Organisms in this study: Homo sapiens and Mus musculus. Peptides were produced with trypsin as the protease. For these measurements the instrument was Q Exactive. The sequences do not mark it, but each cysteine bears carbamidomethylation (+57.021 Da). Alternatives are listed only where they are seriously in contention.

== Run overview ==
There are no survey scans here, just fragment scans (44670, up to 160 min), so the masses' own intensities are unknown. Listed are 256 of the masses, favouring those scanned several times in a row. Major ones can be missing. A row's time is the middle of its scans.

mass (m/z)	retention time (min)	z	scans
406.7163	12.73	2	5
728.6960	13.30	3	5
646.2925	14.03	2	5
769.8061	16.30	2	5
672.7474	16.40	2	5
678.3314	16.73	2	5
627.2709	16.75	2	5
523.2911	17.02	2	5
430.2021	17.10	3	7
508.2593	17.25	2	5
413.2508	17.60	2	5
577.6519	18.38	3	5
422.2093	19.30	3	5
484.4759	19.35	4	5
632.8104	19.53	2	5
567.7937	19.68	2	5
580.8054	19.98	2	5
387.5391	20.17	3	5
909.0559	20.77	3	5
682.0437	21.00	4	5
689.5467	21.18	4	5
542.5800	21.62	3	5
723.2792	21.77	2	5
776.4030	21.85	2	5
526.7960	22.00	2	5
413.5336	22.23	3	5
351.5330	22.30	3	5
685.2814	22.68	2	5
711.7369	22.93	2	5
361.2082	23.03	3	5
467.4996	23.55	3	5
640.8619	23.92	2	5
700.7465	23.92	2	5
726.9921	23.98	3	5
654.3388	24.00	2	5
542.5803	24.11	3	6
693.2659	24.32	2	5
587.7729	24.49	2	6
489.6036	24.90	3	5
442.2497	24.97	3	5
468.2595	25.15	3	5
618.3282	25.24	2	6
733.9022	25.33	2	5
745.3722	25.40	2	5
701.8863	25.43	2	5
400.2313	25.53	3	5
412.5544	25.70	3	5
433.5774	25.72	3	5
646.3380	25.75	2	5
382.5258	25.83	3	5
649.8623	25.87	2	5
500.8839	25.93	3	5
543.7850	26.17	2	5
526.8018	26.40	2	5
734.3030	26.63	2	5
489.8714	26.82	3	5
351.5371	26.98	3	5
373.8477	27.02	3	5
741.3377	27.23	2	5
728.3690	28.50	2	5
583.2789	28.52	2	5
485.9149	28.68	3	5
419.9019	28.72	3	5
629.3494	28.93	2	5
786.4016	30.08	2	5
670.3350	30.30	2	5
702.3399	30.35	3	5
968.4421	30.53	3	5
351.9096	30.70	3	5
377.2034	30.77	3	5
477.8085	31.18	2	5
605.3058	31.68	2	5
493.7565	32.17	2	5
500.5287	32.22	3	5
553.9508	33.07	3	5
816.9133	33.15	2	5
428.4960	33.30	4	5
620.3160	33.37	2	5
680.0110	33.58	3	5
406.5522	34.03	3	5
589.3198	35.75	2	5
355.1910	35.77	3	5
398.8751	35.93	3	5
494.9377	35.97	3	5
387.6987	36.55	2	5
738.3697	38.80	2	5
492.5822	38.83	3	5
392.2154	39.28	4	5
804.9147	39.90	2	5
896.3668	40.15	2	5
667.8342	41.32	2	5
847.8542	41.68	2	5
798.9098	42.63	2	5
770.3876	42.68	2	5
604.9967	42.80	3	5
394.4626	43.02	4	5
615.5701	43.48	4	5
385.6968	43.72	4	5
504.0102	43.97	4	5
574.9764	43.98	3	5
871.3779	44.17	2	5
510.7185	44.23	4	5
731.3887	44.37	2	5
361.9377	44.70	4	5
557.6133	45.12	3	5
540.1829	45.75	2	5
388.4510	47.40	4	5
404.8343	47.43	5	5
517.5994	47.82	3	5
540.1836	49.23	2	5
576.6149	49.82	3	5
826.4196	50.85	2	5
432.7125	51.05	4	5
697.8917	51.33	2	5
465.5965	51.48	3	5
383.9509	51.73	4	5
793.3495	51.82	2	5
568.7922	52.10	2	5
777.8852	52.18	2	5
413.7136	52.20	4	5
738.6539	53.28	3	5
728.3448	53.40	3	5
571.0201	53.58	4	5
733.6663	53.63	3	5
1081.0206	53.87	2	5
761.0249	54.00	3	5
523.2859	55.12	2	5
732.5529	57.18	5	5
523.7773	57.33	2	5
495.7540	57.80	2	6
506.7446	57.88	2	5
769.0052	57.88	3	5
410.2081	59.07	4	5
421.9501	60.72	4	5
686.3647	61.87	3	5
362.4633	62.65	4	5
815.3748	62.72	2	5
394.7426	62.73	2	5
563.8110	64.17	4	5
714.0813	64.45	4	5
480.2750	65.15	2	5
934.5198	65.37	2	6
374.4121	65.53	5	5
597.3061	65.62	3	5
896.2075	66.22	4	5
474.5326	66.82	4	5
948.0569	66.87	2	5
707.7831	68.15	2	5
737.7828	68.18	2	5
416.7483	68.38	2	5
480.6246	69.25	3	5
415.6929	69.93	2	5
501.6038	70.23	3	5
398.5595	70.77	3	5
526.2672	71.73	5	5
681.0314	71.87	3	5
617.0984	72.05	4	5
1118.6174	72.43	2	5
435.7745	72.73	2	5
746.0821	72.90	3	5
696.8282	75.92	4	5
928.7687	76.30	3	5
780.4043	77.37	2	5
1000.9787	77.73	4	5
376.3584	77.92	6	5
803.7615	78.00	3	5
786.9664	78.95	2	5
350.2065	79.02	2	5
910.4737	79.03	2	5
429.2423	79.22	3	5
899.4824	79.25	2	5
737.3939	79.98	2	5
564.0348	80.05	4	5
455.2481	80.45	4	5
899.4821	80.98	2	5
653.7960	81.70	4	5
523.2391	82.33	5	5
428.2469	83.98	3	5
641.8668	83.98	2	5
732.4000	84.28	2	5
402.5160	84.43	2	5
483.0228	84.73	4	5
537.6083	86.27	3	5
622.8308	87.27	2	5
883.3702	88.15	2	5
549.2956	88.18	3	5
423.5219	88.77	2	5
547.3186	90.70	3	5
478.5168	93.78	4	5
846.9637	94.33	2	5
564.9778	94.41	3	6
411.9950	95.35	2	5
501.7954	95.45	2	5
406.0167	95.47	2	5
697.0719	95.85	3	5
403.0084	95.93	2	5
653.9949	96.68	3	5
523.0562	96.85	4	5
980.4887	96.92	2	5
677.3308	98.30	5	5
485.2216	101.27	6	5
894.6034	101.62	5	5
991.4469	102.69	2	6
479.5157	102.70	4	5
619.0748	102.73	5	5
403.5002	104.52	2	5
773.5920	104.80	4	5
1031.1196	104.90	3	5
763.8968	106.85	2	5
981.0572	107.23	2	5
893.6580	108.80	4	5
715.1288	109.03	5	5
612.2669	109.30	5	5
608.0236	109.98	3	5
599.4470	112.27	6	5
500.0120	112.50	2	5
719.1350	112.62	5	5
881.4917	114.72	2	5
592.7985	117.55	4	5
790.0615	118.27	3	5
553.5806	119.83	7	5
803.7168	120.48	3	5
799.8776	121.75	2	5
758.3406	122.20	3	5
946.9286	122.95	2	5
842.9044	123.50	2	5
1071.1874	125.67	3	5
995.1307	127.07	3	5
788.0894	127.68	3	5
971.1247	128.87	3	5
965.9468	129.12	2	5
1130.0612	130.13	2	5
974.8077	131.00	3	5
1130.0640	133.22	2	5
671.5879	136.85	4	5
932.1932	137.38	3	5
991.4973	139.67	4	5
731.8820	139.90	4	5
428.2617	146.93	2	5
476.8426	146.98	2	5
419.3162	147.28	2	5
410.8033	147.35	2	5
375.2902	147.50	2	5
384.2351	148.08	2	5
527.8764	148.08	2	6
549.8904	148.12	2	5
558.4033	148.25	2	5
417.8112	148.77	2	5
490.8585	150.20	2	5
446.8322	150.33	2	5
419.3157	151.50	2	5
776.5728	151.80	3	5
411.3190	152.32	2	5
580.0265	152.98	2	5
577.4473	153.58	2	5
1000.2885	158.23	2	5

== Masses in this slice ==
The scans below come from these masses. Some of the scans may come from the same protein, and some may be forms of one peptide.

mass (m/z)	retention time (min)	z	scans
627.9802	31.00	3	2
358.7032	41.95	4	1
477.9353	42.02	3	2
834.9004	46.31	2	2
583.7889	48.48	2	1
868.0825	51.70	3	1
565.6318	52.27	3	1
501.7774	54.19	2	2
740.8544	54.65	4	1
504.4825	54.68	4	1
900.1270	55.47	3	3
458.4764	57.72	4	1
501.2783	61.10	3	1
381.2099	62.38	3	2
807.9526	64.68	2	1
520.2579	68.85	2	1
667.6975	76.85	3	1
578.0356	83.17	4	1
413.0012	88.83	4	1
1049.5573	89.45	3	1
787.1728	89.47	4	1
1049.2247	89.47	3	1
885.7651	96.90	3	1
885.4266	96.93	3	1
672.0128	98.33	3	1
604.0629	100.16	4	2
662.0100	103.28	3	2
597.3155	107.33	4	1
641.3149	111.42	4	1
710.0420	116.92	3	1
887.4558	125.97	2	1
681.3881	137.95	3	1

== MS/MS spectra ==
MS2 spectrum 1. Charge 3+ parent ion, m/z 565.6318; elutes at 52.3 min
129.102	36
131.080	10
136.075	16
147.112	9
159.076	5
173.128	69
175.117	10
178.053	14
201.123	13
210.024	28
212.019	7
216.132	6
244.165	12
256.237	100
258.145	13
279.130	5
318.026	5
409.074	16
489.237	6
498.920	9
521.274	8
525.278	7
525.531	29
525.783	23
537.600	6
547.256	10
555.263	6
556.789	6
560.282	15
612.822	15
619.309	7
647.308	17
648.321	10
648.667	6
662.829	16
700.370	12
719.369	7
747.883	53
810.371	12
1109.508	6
Best match: SLGLSKGNKYSAQGER
Assignment confidence: confident
Ion assignments: 175.117 -> y1, 489.237 -> y4, 560.282 -> y5, 647.308 -> y6, 810.371 -> y7, 1109.508 -> y10, 555.263 -> y10²⁺, 619.309 -> y11²⁺, 662.829 -> y12²⁺, 719.369 -> y13²⁺, 747.883 -> y14²⁺, 498.920 -> y14³⁺, 201.123 -> b2, 258.145 -> b3, 173.128 -> a2, 136.075 -> Imm-Y

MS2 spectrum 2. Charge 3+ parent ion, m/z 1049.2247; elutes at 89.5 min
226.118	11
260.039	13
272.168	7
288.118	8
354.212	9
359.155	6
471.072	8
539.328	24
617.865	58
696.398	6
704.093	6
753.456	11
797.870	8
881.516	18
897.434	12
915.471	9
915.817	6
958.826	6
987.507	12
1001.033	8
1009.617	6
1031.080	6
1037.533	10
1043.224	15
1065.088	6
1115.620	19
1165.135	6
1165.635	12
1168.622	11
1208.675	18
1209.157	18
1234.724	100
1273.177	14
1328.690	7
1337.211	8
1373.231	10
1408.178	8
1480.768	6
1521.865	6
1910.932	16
Best match: AISEAQESVTKTTNYSTVPQKQTLPVAPR picked at isotope +1
Assignment confidence: confident
Ion assignments: 272.168 -> y2, 539.328 -> y5, 753.456 -> y7, 881.516 -> y8, 1009.617 -> y9, 1234.724 -> y11, 617.865 -> y11²⁺, 1521.865 -> y14, 1001.033 -> y18²⁺, 1065.088 -> y19²⁺, 1115.620 -> y20²⁺, 1165.135 -> y21²⁺, 1208.675 -> y22²⁺, 1273.177 -> y23²⁺, 1337.211 -> y24²⁺, 1480.768 -> y27²⁺, 987.507 -> y27³⁺, 1910.932 -> b18, 897.434 -> b9-H2O, 1328.690 -> b13-H2O, 1043.224 -> precursor-NH3³⁺, 226.118 -> int PQ, 288.118 -> int SEA, 354.212 -> int PQK, 696.398 -> int PQKQTL, 1165.635 -> y21²⁺ isotope

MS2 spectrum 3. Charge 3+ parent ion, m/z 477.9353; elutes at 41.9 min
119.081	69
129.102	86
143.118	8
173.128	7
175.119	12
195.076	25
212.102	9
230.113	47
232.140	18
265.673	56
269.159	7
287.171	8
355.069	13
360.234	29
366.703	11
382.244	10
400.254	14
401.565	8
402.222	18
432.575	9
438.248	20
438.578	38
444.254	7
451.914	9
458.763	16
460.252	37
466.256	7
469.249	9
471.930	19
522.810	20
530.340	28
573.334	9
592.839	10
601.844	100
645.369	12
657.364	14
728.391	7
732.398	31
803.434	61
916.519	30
Best match: TQGTKIASDGLKGR
Assignment confidence: confident
Ion assignments: 175.119 -> y1, 232.140 -> y2, 360.234 -> y3, 530.340 -> y5, 265.673 -> y5²⁺, 645.369 -> y6, 732.398 -> y7, 366.703 -> y7²⁺, 803.434 -> y8, 402.222 -> y8²⁺, 916.519 -> y9, 458.763 -> y9²⁺, 522.810 -> y10²⁺, 573.334 -> y11²⁺, 601.844 -> y12²⁺, 401.565 -> y12³⁺, 444.254 -> y13³⁺, 230.113 -> b2, 592.839 -> y12-H2O²⁺, 657.364 -> y13-NH3²⁺, 212.102 -> b2-H2O, 471.930 -> precursor-H2O³⁺, 269.159 -> int GTK-H2O, 287.171 -> int GTK, 400.254 -> int GTKI

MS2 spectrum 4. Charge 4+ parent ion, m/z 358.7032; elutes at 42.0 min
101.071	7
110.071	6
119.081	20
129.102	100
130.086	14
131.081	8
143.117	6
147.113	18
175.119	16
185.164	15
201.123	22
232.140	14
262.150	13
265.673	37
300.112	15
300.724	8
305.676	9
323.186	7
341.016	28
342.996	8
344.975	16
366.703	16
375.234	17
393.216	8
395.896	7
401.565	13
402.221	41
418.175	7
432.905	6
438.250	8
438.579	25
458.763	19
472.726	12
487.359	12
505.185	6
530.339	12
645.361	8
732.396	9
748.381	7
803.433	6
The same neutral mass as scan 3, at another charge and at about the same time. Recurring here: scan 3's y5²⁺, y6, y7, y7²⁺, y8, y8²⁺, y9²⁺ and y12³⁺.
Best match: TQGTKIASDGLKGR
Assignment confidence: confident
Ion assignments: 175.119 -> y1, 232.140 -> y2, 530.339 -> y5, 265.673 -> y5²⁺, 645.361 -> y6, 323.186 -> y6²⁺, 732.396 -> y7, 366.703 -> y7²⁺, 803.433 -> y8, 402.221 -> y8²⁺, 458.763 -> y9²⁺, 401.565 -> y12³⁺, 393.216 -> y8-H2O²⁺, 101.071 -> Imm-Q

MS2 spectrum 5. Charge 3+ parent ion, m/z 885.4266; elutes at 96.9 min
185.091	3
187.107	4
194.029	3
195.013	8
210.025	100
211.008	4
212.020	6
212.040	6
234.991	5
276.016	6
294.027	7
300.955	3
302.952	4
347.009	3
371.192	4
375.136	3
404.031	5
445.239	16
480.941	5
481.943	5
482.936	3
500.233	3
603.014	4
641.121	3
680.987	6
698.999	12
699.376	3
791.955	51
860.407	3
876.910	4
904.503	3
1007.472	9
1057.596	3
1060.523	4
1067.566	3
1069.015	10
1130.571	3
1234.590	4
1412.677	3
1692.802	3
Best match: SVTTEPSSLKSSDTNIFDSNVPSNK
Assignment confidence: probable
Ion assignments: 445.239 -> y4, 860.407 -> y8, 1007.472 -> y9, 1234.590 -> y11, 876.910 -> y16²⁺, 1069.015 -> y20²⁺, 187.107 -> b2, 1060.523 -> y20-NH3²⁺, 371.192 -> b4-H2O, 500.233 -> b5-H2O

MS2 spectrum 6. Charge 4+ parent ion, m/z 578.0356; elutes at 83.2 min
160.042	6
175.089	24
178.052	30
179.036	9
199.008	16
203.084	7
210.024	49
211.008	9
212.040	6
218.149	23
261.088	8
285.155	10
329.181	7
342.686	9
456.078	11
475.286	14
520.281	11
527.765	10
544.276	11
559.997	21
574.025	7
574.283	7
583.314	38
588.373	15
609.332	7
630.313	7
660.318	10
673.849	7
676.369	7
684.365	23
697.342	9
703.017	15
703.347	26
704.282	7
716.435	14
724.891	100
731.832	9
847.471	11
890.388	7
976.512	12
Best match: AMKDEEKMEIQEMQLKEAK
Assignment confidence: likely
Next best: AMKDEEKMELQEMQLKEAK, unlikely
These differ only by I and L, which have the same mass.
Ion assignments (first sequence): 218.149 -> y2, 475.286 -> y4, 588.373 -> y5, 716.435 -> y6, 847.471 -> y7, 976.512 -> y8, 609.332 -> y10²⁺, 673.849 -> y11²⁺, 660.318 -> y16³⁺, 703.017 -> y17³⁺, 203.084 -> b2, 704.282 -> b6, 731.832 -> b12²⁺, 329.181 -> y3-H2O, 544.276 -> y9-NH3²⁺, 175.089 -> a2, 703.347 -> y17³⁺ isotope

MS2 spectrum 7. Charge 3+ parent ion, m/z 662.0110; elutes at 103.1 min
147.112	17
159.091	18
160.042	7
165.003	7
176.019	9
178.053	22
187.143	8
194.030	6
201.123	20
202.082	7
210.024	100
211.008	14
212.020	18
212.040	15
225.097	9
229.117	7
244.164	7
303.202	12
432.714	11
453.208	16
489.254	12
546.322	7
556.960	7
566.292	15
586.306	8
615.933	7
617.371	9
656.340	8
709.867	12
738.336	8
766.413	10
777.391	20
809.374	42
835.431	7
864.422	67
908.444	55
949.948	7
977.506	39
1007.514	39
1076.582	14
Best match: DLSHIGDAVVISCAKDGVK
Assignment confidence: confident
Ion assignments: 147.112 -> y1, 303.202 -> y3, 546.322 -> y5, 777.391 -> y7, 864.422 -> y8, 432.714 -> y8²⁺, 977.506 -> y9, 489.254 -> y9²⁺, 1076.582 -> y10, 709.867 -> y14²⁺, 766.413 -> y15²⁺, 556.960 -> y16³⁺, 229.117 -> b2, 453.208 -> b4, 566.292 -> b5, 738.336 -> b7, 809.374 -> b8, 908.444 -> b9, 1007.514 -> b10, 201.123 -> a2, 656.340 -> precursor-NH3³⁺, 225.097 -> int SH

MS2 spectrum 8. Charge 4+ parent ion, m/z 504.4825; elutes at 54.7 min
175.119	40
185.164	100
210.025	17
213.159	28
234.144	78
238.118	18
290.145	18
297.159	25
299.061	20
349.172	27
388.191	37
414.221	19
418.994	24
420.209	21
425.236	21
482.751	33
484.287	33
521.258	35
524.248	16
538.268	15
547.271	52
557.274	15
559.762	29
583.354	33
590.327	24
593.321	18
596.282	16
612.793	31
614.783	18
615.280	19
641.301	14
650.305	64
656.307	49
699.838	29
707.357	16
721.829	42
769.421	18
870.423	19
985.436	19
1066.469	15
Best match: NNSEKMSMEDENFRKR
Assignment confidence: confident
Ion assignments: 175.119 -> y1, 425.236 -> y6²⁺, 482.751 -> y7²⁺, 547.271 -> y8²⁺, 612.793 -> y9²⁺, 656.307 -> y10²⁺, 721.829 -> y11²⁺, 524.248 -> y12³⁺, 596.282 -> y14³⁺, 538.268 -> y8-H2O²⁺

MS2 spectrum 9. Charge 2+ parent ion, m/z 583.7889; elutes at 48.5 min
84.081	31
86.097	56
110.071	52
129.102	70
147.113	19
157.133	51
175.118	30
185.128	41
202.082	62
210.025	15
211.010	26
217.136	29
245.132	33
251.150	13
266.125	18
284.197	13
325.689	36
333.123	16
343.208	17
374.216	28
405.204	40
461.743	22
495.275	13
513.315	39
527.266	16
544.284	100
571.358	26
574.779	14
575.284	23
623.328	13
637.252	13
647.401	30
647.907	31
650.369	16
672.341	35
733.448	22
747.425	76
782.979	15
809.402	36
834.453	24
Best match: SNMSPHGLPAR
Assignment confidence: confident
Ion assignments: 175.118 -> y1, 343.208 -> y3, 513.315 -> y5, 650.369 -> y6, 325.689 -> y6²⁺, 747.425 -> y7, 374.216 -> y7²⁺, 834.453 -> y8, 202.082 -> b2, 333.123 -> b3, 574.779 -> precursor-H2O²⁺, 86.097 -> Imm-L/I, 110.071 -> Imm-H
Likely also present: IMIHQPSGGAR (2+, m/z 583.81): 245.132 -> b2, 495.275 -> b4, 544.284 -> y6, 623.328 -> b5, 672.341 -> y7, 809.402 -> y8

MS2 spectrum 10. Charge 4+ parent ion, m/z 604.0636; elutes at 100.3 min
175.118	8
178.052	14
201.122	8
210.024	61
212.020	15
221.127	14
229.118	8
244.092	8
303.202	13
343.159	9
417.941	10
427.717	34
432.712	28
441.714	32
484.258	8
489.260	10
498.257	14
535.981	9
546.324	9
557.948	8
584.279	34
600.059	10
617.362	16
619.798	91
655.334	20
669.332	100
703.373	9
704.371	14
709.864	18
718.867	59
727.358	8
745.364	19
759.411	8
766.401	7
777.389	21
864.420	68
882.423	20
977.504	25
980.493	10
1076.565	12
Relative to scan 7, this peptide measures about 429.21 Da heavier. Recurring here: scan 7's y7, y8, y8²⁺, y9, y9²⁺, y10, y14²⁺ and y15²⁺. Moved by the same mass: scan 7's b4 to 882.423 (b7 here).
Best match: ICRDLSHIGDAVVISCAKDGVK
Assignment confidence: confident
Ion assignments: 303.202 -> y3, 546.324 -> y5, 617.362 -> y6, 777.389 -> y7, 864.420 -> y8, 432.712 -> y8²⁺, 977.504 -> y9, 489.260 -> y9²⁺, 1076.565 -> y10, 709.864 -> y14²⁺, 766.401 -> y15²⁺, 745.364 -> b6, 882.423 -> b7, 441.714 -> b7²⁺, 498.257 -> b8²⁺, 584.279 -> b10²⁺, 619.798 -> b11²⁺, 669.332 -> b12²⁺, 718.867 -> b13²⁺, 727.358 -> b6-H2O, 201.122 -> int LS, 229.118 -> int DL, 244.092 -> int GDA, 343.159 -> int GDAV

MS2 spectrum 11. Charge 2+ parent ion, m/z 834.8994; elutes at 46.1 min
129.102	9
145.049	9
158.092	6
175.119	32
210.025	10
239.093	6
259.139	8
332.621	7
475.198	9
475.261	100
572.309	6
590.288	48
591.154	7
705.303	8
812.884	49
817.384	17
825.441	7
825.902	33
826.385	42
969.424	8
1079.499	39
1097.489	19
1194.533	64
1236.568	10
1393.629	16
Best match: TTNVRQTYDDGAATR
Assignment confidence: confident
Ion assignments: 175.119 -> y1, 475.261 -> y5, 590.288 -> y6, 969.424 -> y9, 1097.489 -> y10, 572.309 -> b5, 1079.499 -> b9, 1194.533 -> b10, 1393.629 -> b13, 158.092 -> y1-NH3, 259.139 -> y2-NH3, 1236.568 -> y11-NH3, 825.902 -> precursor-H2O²⁺, 826.385 -> precursor-NH3²⁺

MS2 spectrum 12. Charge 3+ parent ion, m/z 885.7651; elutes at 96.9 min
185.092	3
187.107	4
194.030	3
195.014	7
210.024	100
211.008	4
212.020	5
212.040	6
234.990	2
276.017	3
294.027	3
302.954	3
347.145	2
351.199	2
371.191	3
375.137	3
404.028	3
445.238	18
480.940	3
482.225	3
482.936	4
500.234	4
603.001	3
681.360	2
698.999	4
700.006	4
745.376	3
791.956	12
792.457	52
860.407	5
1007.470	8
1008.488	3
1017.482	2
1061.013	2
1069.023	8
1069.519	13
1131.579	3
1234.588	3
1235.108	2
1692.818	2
Best match: SVTTEPSSLKSSDTNIFDSNVPSNK picked at isotope +1
Assignment confidence: probable
Ion assignments: 445.238 -> y4, 745.376 -> y7, 860.407 -> y8, 1007.470 -> y9, 1234.588 -> y11, 1069.023 -> y20²⁺, 187.107 -> b2, 371.191 -> b4-H2O, 500.234 -> b5-H2O, 1069.519 -> y20²⁺ isotope

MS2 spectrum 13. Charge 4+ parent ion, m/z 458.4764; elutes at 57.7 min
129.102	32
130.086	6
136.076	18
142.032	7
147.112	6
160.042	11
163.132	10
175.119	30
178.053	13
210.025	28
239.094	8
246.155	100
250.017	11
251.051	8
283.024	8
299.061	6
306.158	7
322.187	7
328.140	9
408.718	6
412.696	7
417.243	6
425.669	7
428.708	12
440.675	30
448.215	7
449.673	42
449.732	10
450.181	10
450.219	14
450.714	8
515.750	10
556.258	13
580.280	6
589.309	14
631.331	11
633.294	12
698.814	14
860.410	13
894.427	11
Best match: IAHIMGPPDRCEHAAR
Assignment confidence: probable
Ion assignments: 175.119 -> y1, 246.155 -> y2, 450.219 -> y7²⁺, 556.258 -> y9²⁺, 633.294 -> y11²⁺, 698.814 -> y12²⁺, 322.187 -> b3

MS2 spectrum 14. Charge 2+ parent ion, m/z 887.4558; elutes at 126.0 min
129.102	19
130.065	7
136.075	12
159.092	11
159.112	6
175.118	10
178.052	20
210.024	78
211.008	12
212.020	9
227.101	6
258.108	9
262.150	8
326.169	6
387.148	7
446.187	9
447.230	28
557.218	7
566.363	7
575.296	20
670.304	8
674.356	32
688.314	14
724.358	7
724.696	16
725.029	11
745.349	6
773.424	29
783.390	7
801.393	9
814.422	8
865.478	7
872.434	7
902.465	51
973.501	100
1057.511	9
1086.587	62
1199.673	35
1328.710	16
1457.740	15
Best match: TSQEELLAEVVQGQSR
Assignment confidence: confident
Ion assignments: 175.118 -> y1, 262.150 -> y2, 447.230 -> y4, 674.356 -> y6, 773.424 -> y7, 902.465 -> y8, 973.501 -> y9, 1086.587 -> y10, 1199.673 -> y11, 1328.710 -> y12, 446.187 -> b4, 688.314 -> b6, 801.393 -> b7, 872.434 -> b8, 557.218 -> b5-H2O, 670.304 -> b6-H2O, 783.390 -> b7-H2O, 258.108 -> int QE, 387.148 -> int QEE

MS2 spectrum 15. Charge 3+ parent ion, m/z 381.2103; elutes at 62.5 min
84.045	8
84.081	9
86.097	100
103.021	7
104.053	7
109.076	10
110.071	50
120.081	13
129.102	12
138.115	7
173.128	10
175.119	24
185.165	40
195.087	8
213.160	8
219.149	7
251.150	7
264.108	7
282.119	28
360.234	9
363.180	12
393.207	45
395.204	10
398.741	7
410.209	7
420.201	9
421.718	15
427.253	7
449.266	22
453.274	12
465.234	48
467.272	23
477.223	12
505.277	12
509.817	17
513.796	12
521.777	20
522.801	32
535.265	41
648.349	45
Best match: VLSGHLMQTR
Assignment confidence: confident
Ion assignments: 175.119 -> y1, 535.265 -> y4, 648.349 -> y5, 393.207 -> y6²⁺, 421.718 -> y7²⁺, 465.234 -> y8²⁺, 521.777 -> y9²⁺, 213.160 -> b2, 185.165 -> a2, 195.087 -> int GH, 251.150 -> int HL, 264.108 -> int SGH-H2O, 282.119 -> int SGH, 395.204 -> int LSGH, 84.045 -> Imm-Q-NH3, 86.097 -> Imm-L/I, 104.053 -> Imm-M, 110.071 -> Imm-H

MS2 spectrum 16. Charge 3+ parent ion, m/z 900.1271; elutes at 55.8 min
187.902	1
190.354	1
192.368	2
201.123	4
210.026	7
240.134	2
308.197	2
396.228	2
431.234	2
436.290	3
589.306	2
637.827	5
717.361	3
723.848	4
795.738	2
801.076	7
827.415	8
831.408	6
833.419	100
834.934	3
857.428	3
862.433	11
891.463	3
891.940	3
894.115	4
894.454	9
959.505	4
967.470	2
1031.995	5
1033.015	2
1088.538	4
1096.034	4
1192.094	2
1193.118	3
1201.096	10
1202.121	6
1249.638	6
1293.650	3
Best match: ISPPIKEEETKGDSVEKNQGTQQR
Assignment confidence: confident
Ion assignments: 431.234 -> y3, 589.306 -> y5, 717.361 -> y6, 831.408 -> y7, 959.505 -> y8, 1088.538 -> y9, 637.827 -> y11²⁺, 723.848 -> y13²⁺, 967.470 -> y17²⁺, 1031.995 -> y18²⁺, 1096.034 -> y19²⁺, 1201.096 -> y21²⁺, 801.076 -> y21³⁺, 1249.638 -> y22²⁺, 833.419 -> y22³⁺, 862.433 -> y23³⁺, 201.123 -> b2, 1192.094 -> y21-H2O²⁺, 894.115 -> precursor-H2O³⁺, 894.454 -> precursor-NH3³⁺, 308.197 -> int PPI, 436.290 -> int PPIK

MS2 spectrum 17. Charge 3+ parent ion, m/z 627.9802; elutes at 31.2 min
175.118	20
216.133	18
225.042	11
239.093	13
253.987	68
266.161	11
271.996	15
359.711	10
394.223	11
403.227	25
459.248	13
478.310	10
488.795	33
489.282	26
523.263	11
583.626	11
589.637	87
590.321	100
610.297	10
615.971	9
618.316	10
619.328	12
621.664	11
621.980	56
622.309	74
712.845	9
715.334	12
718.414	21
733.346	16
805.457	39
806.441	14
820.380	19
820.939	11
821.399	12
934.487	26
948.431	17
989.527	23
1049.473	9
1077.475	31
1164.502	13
Best match: DSRVSTSSQESKTTNVR
Assignment confidence: confident
Ion assignments: 175.118 -> y1, 590.321 -> y5, 718.414 -> y6, 359.711 -> y6²⁺, 403.227 -> y7²⁺, 934.487 -> y8, 712.845 -> y13²⁺, 589.637 -> y16³⁺, 733.346 -> b7, 820.380 -> b8, 948.431 -> b9, 1077.475 -> b10, 1164.502 -> b11, 394.223 -> y7-H2O²⁺, 523.263 -> y9-NH3²⁺, 610.297 -> y11-NH3²⁺, 715.334 -> b7-H2O, 1049.473 -> a10, 216.133 -> int SK

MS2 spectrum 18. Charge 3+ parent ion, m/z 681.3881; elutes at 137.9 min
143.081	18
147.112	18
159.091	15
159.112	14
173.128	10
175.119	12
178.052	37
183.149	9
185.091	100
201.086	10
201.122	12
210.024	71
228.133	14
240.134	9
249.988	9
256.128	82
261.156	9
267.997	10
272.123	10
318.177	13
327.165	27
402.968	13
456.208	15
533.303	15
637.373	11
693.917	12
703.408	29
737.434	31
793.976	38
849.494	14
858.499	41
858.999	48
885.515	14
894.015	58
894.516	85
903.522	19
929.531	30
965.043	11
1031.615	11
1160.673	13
Best match: (+42.01)-AAAAELSLLEKSLGLSKGNK
Assignment confidence: confident
Ion assignments: 147.112 -> y1, 261.156 -> y2, 318.177 -> y3, 533.303 -> y5, 703.408 -> y7, 903.522 -> y9, 1031.615 -> y10, 637.373 -> y12²⁺, 693.917 -> y13²⁺, 737.434 -> y14²⁺, 793.976 -> y15²⁺, 858.499 -> y16²⁺, 894.015 -> y17²⁺, 929.531 -> y18²⁺, 965.043 -> y19²⁺, 185.091 -> b2, 256.128 -> b3, 327.165 -> b4, 456.208 -> b5, 885.515 -> y9-H2O, 849.494 -> y16-H2O²⁺, 228.133 -> a3, 143.081 -> int AA, 173.128 -> int LS-CO, 201.086 -> int AE, 201.122 -> int LS, 272.123 -> int AAE, 858.999 -> y16²⁺ isotope, 894.516 -> y17²⁺ isotope

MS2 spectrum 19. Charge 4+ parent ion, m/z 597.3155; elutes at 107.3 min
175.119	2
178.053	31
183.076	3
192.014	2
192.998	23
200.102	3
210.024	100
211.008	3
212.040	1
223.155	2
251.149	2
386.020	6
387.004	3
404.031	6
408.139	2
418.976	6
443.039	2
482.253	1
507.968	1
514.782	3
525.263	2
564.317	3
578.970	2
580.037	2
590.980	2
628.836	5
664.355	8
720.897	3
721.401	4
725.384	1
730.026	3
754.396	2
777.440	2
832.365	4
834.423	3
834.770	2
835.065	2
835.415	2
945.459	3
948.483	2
Best match: TRTSQEELLAEVVQGQSRTPR picked at isotope +1
Assignment confidence: probable
Ion assignments: 175.119 -> y1, 514.782 -> y9²⁺, 564.317 -> y10²⁺, 628.836 -> y11²⁺, 664.355 -> y12²⁺, 720.897 -> y13²⁺, 777.440 -> y14²⁺, 945.459 -> b8, 721.401 -> y13²⁺ isotope

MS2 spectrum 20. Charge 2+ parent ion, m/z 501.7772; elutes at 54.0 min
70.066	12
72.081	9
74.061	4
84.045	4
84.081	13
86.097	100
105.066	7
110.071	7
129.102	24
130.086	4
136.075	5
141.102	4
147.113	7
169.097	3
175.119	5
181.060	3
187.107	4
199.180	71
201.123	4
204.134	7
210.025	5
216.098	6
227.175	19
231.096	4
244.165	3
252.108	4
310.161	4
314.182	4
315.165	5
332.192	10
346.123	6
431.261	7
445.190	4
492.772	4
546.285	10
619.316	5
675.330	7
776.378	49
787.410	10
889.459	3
Best match: LITEDVQGK
Assignment confidence: confident
Ion assignments: 147.113 -> y1, 204.134 -> y2, 332.192 -> y3, 431.261 -> y4, 546.285 -> y5, 675.330 -> y6, 776.378 -> y7, 889.459 -> y8, 227.175 -> b2, 129.102 -> y1-H2O, 130.086 -> y1-NH3, 187.107 -> y2-NH3, 314.182 -> y3-H2O, 315.165 -> y3-NH3, 199.180 -> a2, 492.772 -> precursor-H2O²⁺, 231.096 -> int TE, 346.123 -> int TED, 445.190 -> int TEDV, 72.081 -> Imm-V, 74.061 -> Imm-T, 84.045 -> Imm-E-H2O, 84.081 -> Imm-K-NH3, 86.097 -> Imm-L/I

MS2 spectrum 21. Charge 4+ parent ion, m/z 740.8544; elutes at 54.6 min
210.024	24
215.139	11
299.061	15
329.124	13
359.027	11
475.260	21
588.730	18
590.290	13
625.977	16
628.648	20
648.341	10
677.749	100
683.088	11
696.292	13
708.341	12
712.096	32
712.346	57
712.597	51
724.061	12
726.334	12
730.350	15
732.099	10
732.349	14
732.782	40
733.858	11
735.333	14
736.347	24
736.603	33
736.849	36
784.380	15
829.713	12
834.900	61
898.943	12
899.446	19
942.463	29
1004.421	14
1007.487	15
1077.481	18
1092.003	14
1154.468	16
Compared with scan 17, this peptide measures about 1078.47 Da heavier. The peaks in common include that scan's b10. Shifted by that mass, divided by the ion's charge: scan 17's y6²⁺ to 898.943 (y16²⁺ here), y7²⁺ to 942.463 (y17²⁺ here).
Best match: DSRVSTSSQESKTTNVRQTYDDGAATR
Assignment confidence: probable
Ion assignments: 475.260 -> y5, 590.290 -> y6, 733.858 -> y13²⁺, 784.380 -> y14²⁺, 834.900 -> y15²⁺, 898.943 -> y16²⁺, 942.463 -> y17²⁺, 628.648 -> y17³⁺, 712.096 -> y26⁴⁺, 1077.481 -> b10, 736.347 -> precursor-H2O⁴⁺, 736.603 -> precursor-NH3⁴⁺, 712.346 -> y26⁴⁺ isotope, 712.597 -> y26⁴⁺ 2nd isotope, 736.849 -> precursor-NH3⁴⁺ isotope, 899.446 -> y16²⁺ isotope

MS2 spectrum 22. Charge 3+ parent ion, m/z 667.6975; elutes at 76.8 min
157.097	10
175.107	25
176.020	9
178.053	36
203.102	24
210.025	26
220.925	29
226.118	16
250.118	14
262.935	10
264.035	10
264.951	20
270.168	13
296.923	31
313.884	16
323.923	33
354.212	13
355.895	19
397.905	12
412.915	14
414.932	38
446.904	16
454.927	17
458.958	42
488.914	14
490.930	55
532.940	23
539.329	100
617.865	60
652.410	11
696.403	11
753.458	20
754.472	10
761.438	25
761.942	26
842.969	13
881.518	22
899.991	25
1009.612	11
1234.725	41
Best match: TTNYSTVPQKQTLPVAPR
Assignment confidence: confident
Ion assignments: 539.329 -> y5, 270.168 -> y5²⁺, 652.410 -> y6, 753.458 -> y7, 881.518 -> y8, 1009.612 -> y9, 1234.725 -> y11, 617.865 -> y11²⁺, 761.438 -> y14²⁺, 842.969 -> y15²⁺, 899.991 -> y16²⁺, 203.102 -> b2, 175.107 -> a2, 226.118 -> int PQ, 354.212 -> int PQK, 696.403 -> int PQKQTL, 761.942 -> y14²⁺ isotope

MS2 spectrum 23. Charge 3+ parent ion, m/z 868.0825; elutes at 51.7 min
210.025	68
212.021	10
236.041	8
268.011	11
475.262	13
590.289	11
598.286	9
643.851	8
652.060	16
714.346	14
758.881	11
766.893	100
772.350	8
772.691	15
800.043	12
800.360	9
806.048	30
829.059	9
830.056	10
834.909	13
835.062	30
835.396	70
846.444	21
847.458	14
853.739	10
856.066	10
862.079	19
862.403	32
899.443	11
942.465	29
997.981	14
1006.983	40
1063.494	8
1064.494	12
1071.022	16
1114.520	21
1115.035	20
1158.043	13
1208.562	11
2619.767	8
Compared with scan 21, this peptide measures about 358.16 Da lighter. The peaks in common include scan 21's y5, y15²⁺ and y17²⁺.
Best match: VSTSSQESKTTNVRQTYDDGAATR
Assignment confidence: probable
Ion assignments: 475.262 -> y5, 834.909 -> y15²⁺, 942.465 -> y17²⁺, 1071.022 -> y19²⁺, 1114.520 -> y20²⁺, 1158.043 -> y21²⁺, 1208.562 -> y22²⁺, 806.048 -> y22³⁺, 835.062 -> y23³⁺, 590.289 -> b6, 1006.983 -> b18²⁺, 1064.494 -> b19²⁺, 997.981 -> b18-H2O²⁺, 862.079 -> precursor-H2O³⁺, 862.403 -> precursor-NH3³⁺, 835.396 -> y23³⁺ isotope

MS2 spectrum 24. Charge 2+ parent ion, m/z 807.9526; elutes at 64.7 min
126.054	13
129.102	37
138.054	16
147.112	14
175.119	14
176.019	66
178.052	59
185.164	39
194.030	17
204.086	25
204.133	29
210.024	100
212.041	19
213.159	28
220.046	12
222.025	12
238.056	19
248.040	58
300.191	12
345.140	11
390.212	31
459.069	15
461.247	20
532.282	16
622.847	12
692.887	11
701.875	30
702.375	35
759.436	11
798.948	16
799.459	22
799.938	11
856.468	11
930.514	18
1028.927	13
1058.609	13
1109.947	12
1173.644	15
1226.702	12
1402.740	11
Best match: VLSAADKGNVKAAWGK
Assignment confidence: confident
Ion assignments: 147.112 -> y1, 204.133 -> y2, 390.212 -> y3, 461.247 -> y4, 532.282 -> y5, 930.514 -> y9, 1058.609 -> y10, 1173.644 -> y11, 1402.740 -> y14, 701.875 -> y14²⁺, 213.159 -> b2, 300.191 -> b3, 129.102 -> y1-H2O, 185.164 -> a2, 798.948 -> precursor-H2O²⁺, 345.140 -> int SAAD, 702.375 -> y14²⁺ isotope

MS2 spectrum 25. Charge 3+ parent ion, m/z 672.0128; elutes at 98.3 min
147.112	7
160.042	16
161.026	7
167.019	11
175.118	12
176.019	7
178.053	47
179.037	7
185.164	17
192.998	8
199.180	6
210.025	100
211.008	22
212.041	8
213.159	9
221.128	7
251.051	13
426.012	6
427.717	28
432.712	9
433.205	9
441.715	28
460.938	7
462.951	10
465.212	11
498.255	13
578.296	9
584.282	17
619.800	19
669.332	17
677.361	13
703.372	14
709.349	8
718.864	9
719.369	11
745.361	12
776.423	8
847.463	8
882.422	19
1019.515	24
Compared with scan 10, this peptide measures about 399.21 Da lighter. Recurring here: that scan's b6, b7, b7²⁺, b8²⁺, b10²⁺, b11²⁺, b12²⁺ and b13²⁺. Moved by the same mass: scan 10's y5 to 147.112 (y1 here), y8 to 465.212 (y4 here), y9 to 578.296 (y5 here), y10 to 677.361 (y6 here).
Best match: ICRDLSHIGDAVVISCAK
Assignment confidence: confident
Ion assignments: 147.112 -> y1, 465.212 -> y4, 578.296 -> y5, 677.361 -> y6, 776.423 -> y7, 847.463 -> y8, 1019.515 -> y10, 745.361 -> b6, 882.422 -> b7, 441.715 -> b7²⁺, 498.255 -> b8²⁺, 584.282 -> b10²⁺, 619.800 -> b11²⁺, 669.332 -> b12²⁺, 718.864 -> b13²⁺, 432.712 -> b7-H2O²⁺, 433.205 -> b7-NH3²⁺, 719.369 -> b13²⁺ isotope

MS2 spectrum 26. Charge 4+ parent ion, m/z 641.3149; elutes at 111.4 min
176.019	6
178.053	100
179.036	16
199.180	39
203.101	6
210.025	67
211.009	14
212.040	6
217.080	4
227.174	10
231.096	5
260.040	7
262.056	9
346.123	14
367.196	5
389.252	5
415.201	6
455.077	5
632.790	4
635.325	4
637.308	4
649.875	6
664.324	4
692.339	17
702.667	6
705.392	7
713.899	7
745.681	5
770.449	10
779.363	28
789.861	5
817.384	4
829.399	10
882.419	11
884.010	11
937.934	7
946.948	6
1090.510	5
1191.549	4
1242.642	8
Best match: LITEDVQGKNCLTNFHGMDLTR
Assignment confidence: confident
Ion assignments: 389.252 -> y3, 692.339 -> y6, 829.399 -> y7, 415.201 -> y7²⁺, 1090.510 -> y9, 1191.549 -> y10, 789.861 -> y13²⁺, 882.419 -> y15²⁺, 664.324 -> y17³⁺, 702.667 -> y18³⁺, 745.681 -> y19³⁺, 779.363 -> y20³⁺, 227.174 -> b2, 937.934 -> y16-NH3²⁺, 199.180 -> a2, 346.123 -> int TED

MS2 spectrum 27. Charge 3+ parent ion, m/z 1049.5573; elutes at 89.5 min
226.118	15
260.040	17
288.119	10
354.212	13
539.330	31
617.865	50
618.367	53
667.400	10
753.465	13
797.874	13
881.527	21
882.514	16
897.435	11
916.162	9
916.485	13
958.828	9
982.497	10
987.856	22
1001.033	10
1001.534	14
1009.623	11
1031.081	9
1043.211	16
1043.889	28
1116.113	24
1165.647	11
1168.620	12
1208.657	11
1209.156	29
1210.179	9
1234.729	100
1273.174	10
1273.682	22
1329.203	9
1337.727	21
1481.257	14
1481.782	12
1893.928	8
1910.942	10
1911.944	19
Best match: AISEAQESVTKTTN(+0.98)YSTVPQKQTLPVAPR picked at isotope +1
Assignment confidence: probable
Ion assignments: 539.330 -> y5, 753.465 -> y7, 881.527 -> y8, 1009.623 -> y9, 1234.729 -> y11, 617.865 -> y11²⁺, 667.400 -> y12²⁺, 1001.534 -> y18²⁺, 1116.113 -> y20²⁺, 1165.647 -> y21²⁺, 1209.156 -> y22²⁺, 1273.682 -> y23²⁺, 1337.727 -> y24²⁺, 1481.257 -> y27²⁺, 1911.944 -> b18, 1329.203 -> y24-NH3²⁺, 897.435 -> b9-H2O, 1893.928 -> b18-H2O, 1043.211 -> precursor-H2O³⁺, 226.118 -> int PQ, 288.119 -> int SEA, 354.212 -> int PQK, 618.367 -> y11²⁺ isotope

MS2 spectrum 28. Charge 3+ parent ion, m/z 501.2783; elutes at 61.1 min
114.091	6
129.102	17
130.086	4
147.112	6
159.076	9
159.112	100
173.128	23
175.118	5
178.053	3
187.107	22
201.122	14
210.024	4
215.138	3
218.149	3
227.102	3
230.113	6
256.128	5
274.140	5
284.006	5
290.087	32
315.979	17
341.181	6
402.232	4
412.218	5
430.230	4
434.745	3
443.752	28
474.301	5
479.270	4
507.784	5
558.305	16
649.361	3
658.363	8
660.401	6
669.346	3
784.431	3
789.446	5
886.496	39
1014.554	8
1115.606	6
Best match: SVSLTGAPESVQKAK
Assignment confidence: confident
Ion assignments: 147.112 -> y1, 218.149 -> y2, 474.301 -> y4, 660.401 -> y6, 789.446 -> y7, 886.496 -> y8, 443.752 -> y8²⁺, 479.270 -> y9²⁺, 1014.554 -> y10, 507.784 -> y10²⁺, 1115.606 -> y11, 558.305 -> y11²⁺, 658.363 -> y13²⁺, 187.107 -> b2, 274.140 -> b3, 129.102 -> y1-H2O, 130.086 -> y1-NH3, 201.122 -> y2-NH3, 434.745 -> y8-H2O²⁺, 649.361 -> y13-H2O²⁺, 256.128 -> b3-H2O, 159.112 -> a2, 159.076 -> int TG, 215.138 -> int LT, 227.102 -> int PE, 230.113 -> int TGA

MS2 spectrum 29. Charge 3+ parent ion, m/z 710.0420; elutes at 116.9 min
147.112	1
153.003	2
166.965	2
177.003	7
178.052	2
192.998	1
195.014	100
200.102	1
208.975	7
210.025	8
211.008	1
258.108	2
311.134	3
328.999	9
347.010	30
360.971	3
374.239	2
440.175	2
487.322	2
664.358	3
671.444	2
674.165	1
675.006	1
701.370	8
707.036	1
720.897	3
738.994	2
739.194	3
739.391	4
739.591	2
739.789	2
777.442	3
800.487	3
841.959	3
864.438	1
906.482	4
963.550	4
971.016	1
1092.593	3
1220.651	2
Best match: TSQEELLAEVVQGQSRTPR
Assignment confidence: probable
Ion assignments: 664.358 -> y12²⁺, 720.897 -> y13²⁺, 777.442 -> y14²⁺, 841.959 -> y15²⁺, 906.482 -> y16²⁺

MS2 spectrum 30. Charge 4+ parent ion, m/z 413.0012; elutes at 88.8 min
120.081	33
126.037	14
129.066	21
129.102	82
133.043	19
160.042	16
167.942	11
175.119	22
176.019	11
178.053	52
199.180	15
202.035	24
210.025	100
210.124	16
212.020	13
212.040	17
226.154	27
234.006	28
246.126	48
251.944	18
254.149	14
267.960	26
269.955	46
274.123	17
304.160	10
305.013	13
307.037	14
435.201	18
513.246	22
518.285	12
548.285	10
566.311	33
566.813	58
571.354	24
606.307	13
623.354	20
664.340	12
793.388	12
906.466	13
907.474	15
Best match: unassigned

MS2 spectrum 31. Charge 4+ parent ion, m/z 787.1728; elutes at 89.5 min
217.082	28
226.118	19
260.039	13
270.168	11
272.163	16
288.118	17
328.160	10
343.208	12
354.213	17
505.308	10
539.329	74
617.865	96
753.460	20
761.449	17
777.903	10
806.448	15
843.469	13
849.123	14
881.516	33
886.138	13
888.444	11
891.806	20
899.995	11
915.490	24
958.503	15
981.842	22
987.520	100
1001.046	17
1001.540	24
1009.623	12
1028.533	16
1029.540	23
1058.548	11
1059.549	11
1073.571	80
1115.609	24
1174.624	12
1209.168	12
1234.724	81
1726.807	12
Best match: AISEAQESVTKTTNYSTVPQKQTLPVAPR picked at isotope +1
Assignment confidence: confident
Ion assignments: 343.208 -> y3, 539.329 -> y5, 270.168 -> y5²⁺, 753.460 -> y7, 881.516 -> y8, 1009.623 -> y9, 505.308 -> y9²⁺, 1234.724 -> y11, 617.865 -> y11²⁺, 761.449 -> y14²⁺, 899.995 -> y16²⁺, 1001.046 -> y18²⁺, 1115.609 -> y20²⁺, 849.123 -> y23³⁺, 891.806 -> y24³⁺, 915.490 -> y25³⁺, 987.520 -> y27³⁺, 272.163 -> b3, 958.503 -> b27³⁺, 217.082 -> int SE, 226.118 -> int PQ, 288.118 -> int SEA, 354.213 -> int PQK, 1001.540 -> y18²⁺ isotope

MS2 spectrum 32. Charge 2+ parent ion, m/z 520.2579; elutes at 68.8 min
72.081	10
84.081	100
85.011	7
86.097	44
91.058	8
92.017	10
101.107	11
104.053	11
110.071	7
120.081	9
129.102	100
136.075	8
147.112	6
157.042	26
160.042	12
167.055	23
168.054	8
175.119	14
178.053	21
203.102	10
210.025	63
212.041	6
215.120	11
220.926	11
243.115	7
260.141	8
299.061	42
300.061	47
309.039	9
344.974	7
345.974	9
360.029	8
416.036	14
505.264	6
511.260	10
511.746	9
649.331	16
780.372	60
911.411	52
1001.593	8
Best match: KMMEIMTR
Assignment confidence: confident
Ion assignments: 175.119 -> y1, 649.331 -> y5, 780.372 -> y6, 911.411 -> y7, 260.141 -> b2, 243.115 -> b2-NH3, 101.107 -> a1, 511.746 -> precursor-NH3²⁺, 84.081 -> Imm-K-NH3, 86.097 -> Imm-L/I, 104.053 -> Imm-M

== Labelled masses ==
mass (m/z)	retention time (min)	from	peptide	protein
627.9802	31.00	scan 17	DSRVSTSSQESKTTNVR	ZC3H14
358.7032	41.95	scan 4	TQGTKIASDGLKGR	RPS3A
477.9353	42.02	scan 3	TQGTKIASDGLKGR	RPS3A
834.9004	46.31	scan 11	TTNVRQTYDDGAATR	ZC3H14
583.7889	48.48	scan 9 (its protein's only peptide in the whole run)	SNMSPHGLPAR	MTA1 (rests on one peptide)
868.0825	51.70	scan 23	VSTSSQESKTTNVRQTYDDGAATR	ZC3H14
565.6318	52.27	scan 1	SLGLSKGNKYSAQGER	EEF1E1
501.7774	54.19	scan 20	LITEDVQGK	RPS3A
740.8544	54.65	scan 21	DSRVSTSSQESKTTNVRQTYDDGAATR	ZC3H14
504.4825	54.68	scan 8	NNSEKMSMEDENFRKR	ZC3H14
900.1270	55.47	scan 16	ISPPIKEEETKGDSVEKNQGTQQR	ZC3H14
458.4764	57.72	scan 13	IAHIMGPPDRCEHAAR	KHSRP
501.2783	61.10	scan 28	SVSLTGAPESVQKAK	KHSRP
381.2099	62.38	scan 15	VLSGHLMQTR	ZC3H14
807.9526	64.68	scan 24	VLSAADKGNVKAAWGK	HBA of Bos taurus (or a close relative), a contaminant
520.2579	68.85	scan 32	KMMEIMTR	RPS3A
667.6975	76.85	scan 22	TTNYSTVPQKQTLPVAPR	ZC3H14
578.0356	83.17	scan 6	AMKDEEKMEIQEMQLKEAK (I or L uncertain)	TPM4 (or a close relative)
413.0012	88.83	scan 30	unknown	-
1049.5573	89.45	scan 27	AISEAQESVTKTTN(+0.98)YSTVPQKQTLPVAPR picked at isotope +1	ZC3H14
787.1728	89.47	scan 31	AISEAQESVTKTTNYSTVPQKQTLPVAPR picked at isotope +1	ZC3H14
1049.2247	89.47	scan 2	AISEAQESVTKTTNYSTVPQKQTLPVAPR picked at isotope +1	ZC3H14
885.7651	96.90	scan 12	SVTTEPSSLKSSDTNIFDSNVPSNK picked at isotope +1	ZC3H14
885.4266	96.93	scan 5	SVTTEPSSLKSSDTNIFDSNVPSNK	ZC3H14
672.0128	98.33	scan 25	ICRDLSHIGDAVVISCAK	PCNA
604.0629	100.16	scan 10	ICRDLSHIGDAVVISCAKDGVK	PCNA
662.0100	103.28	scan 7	DLSHIGDAVVISCAKDGVK	PCNA
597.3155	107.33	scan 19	TRTSQEELLAEVVQGQSRTPR picked at isotope +1	ZC3H14
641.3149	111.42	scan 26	LITEDVQGKNCLTNFHGMDLTR	RPS3A
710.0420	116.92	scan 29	TSQEELLAEVVQGQSRTPR	ZC3H14
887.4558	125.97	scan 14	TSQEELLAEVVQGQSR	ZC3H14
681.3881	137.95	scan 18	(+42.01)-AAAAELSLLEKSLGLSKGNK	EEF1E1

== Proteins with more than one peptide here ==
- Scans 1 and 18: 2 peptides of Eukaryotic translation elongation factor 1 epsilon-1 (EEF1E1, O43324). These scans cover residues 2-28 of its 174 residues.
- Scans 2, 5, 8, 11, 12, 14, 15, 16, 17, 19, 21, 22, 23, 27, 29 and 31: 13 peptides of Zinc finger CCCH domain-containing protein 14 (ZC3H14, Q6PJT7). These scans cover residues 75-99, 128-154, 279-294, 358-431 and 496-505 of its 736 residues.
- Scans 3, 4, 20, 26 and 32: 4 peptides of Small ribosomal subunit protein eS1 (RPS3A, P61247). These scans cover residues 52-65, 86-107 and 167-174 of its 264 residues.
- Scans 7, 10 and 25: 3 peptides of Proliferating cell nuclear antigen (PCNA, P12004). These scans cover residues 147-168 of its 261 residues.
- Scans 13 and 28: 2 peptides of Far upstream element-binding protein 2 (KHSRP, Q92945). These scans cover residues 191-205 and 369-384 of its 711 residues.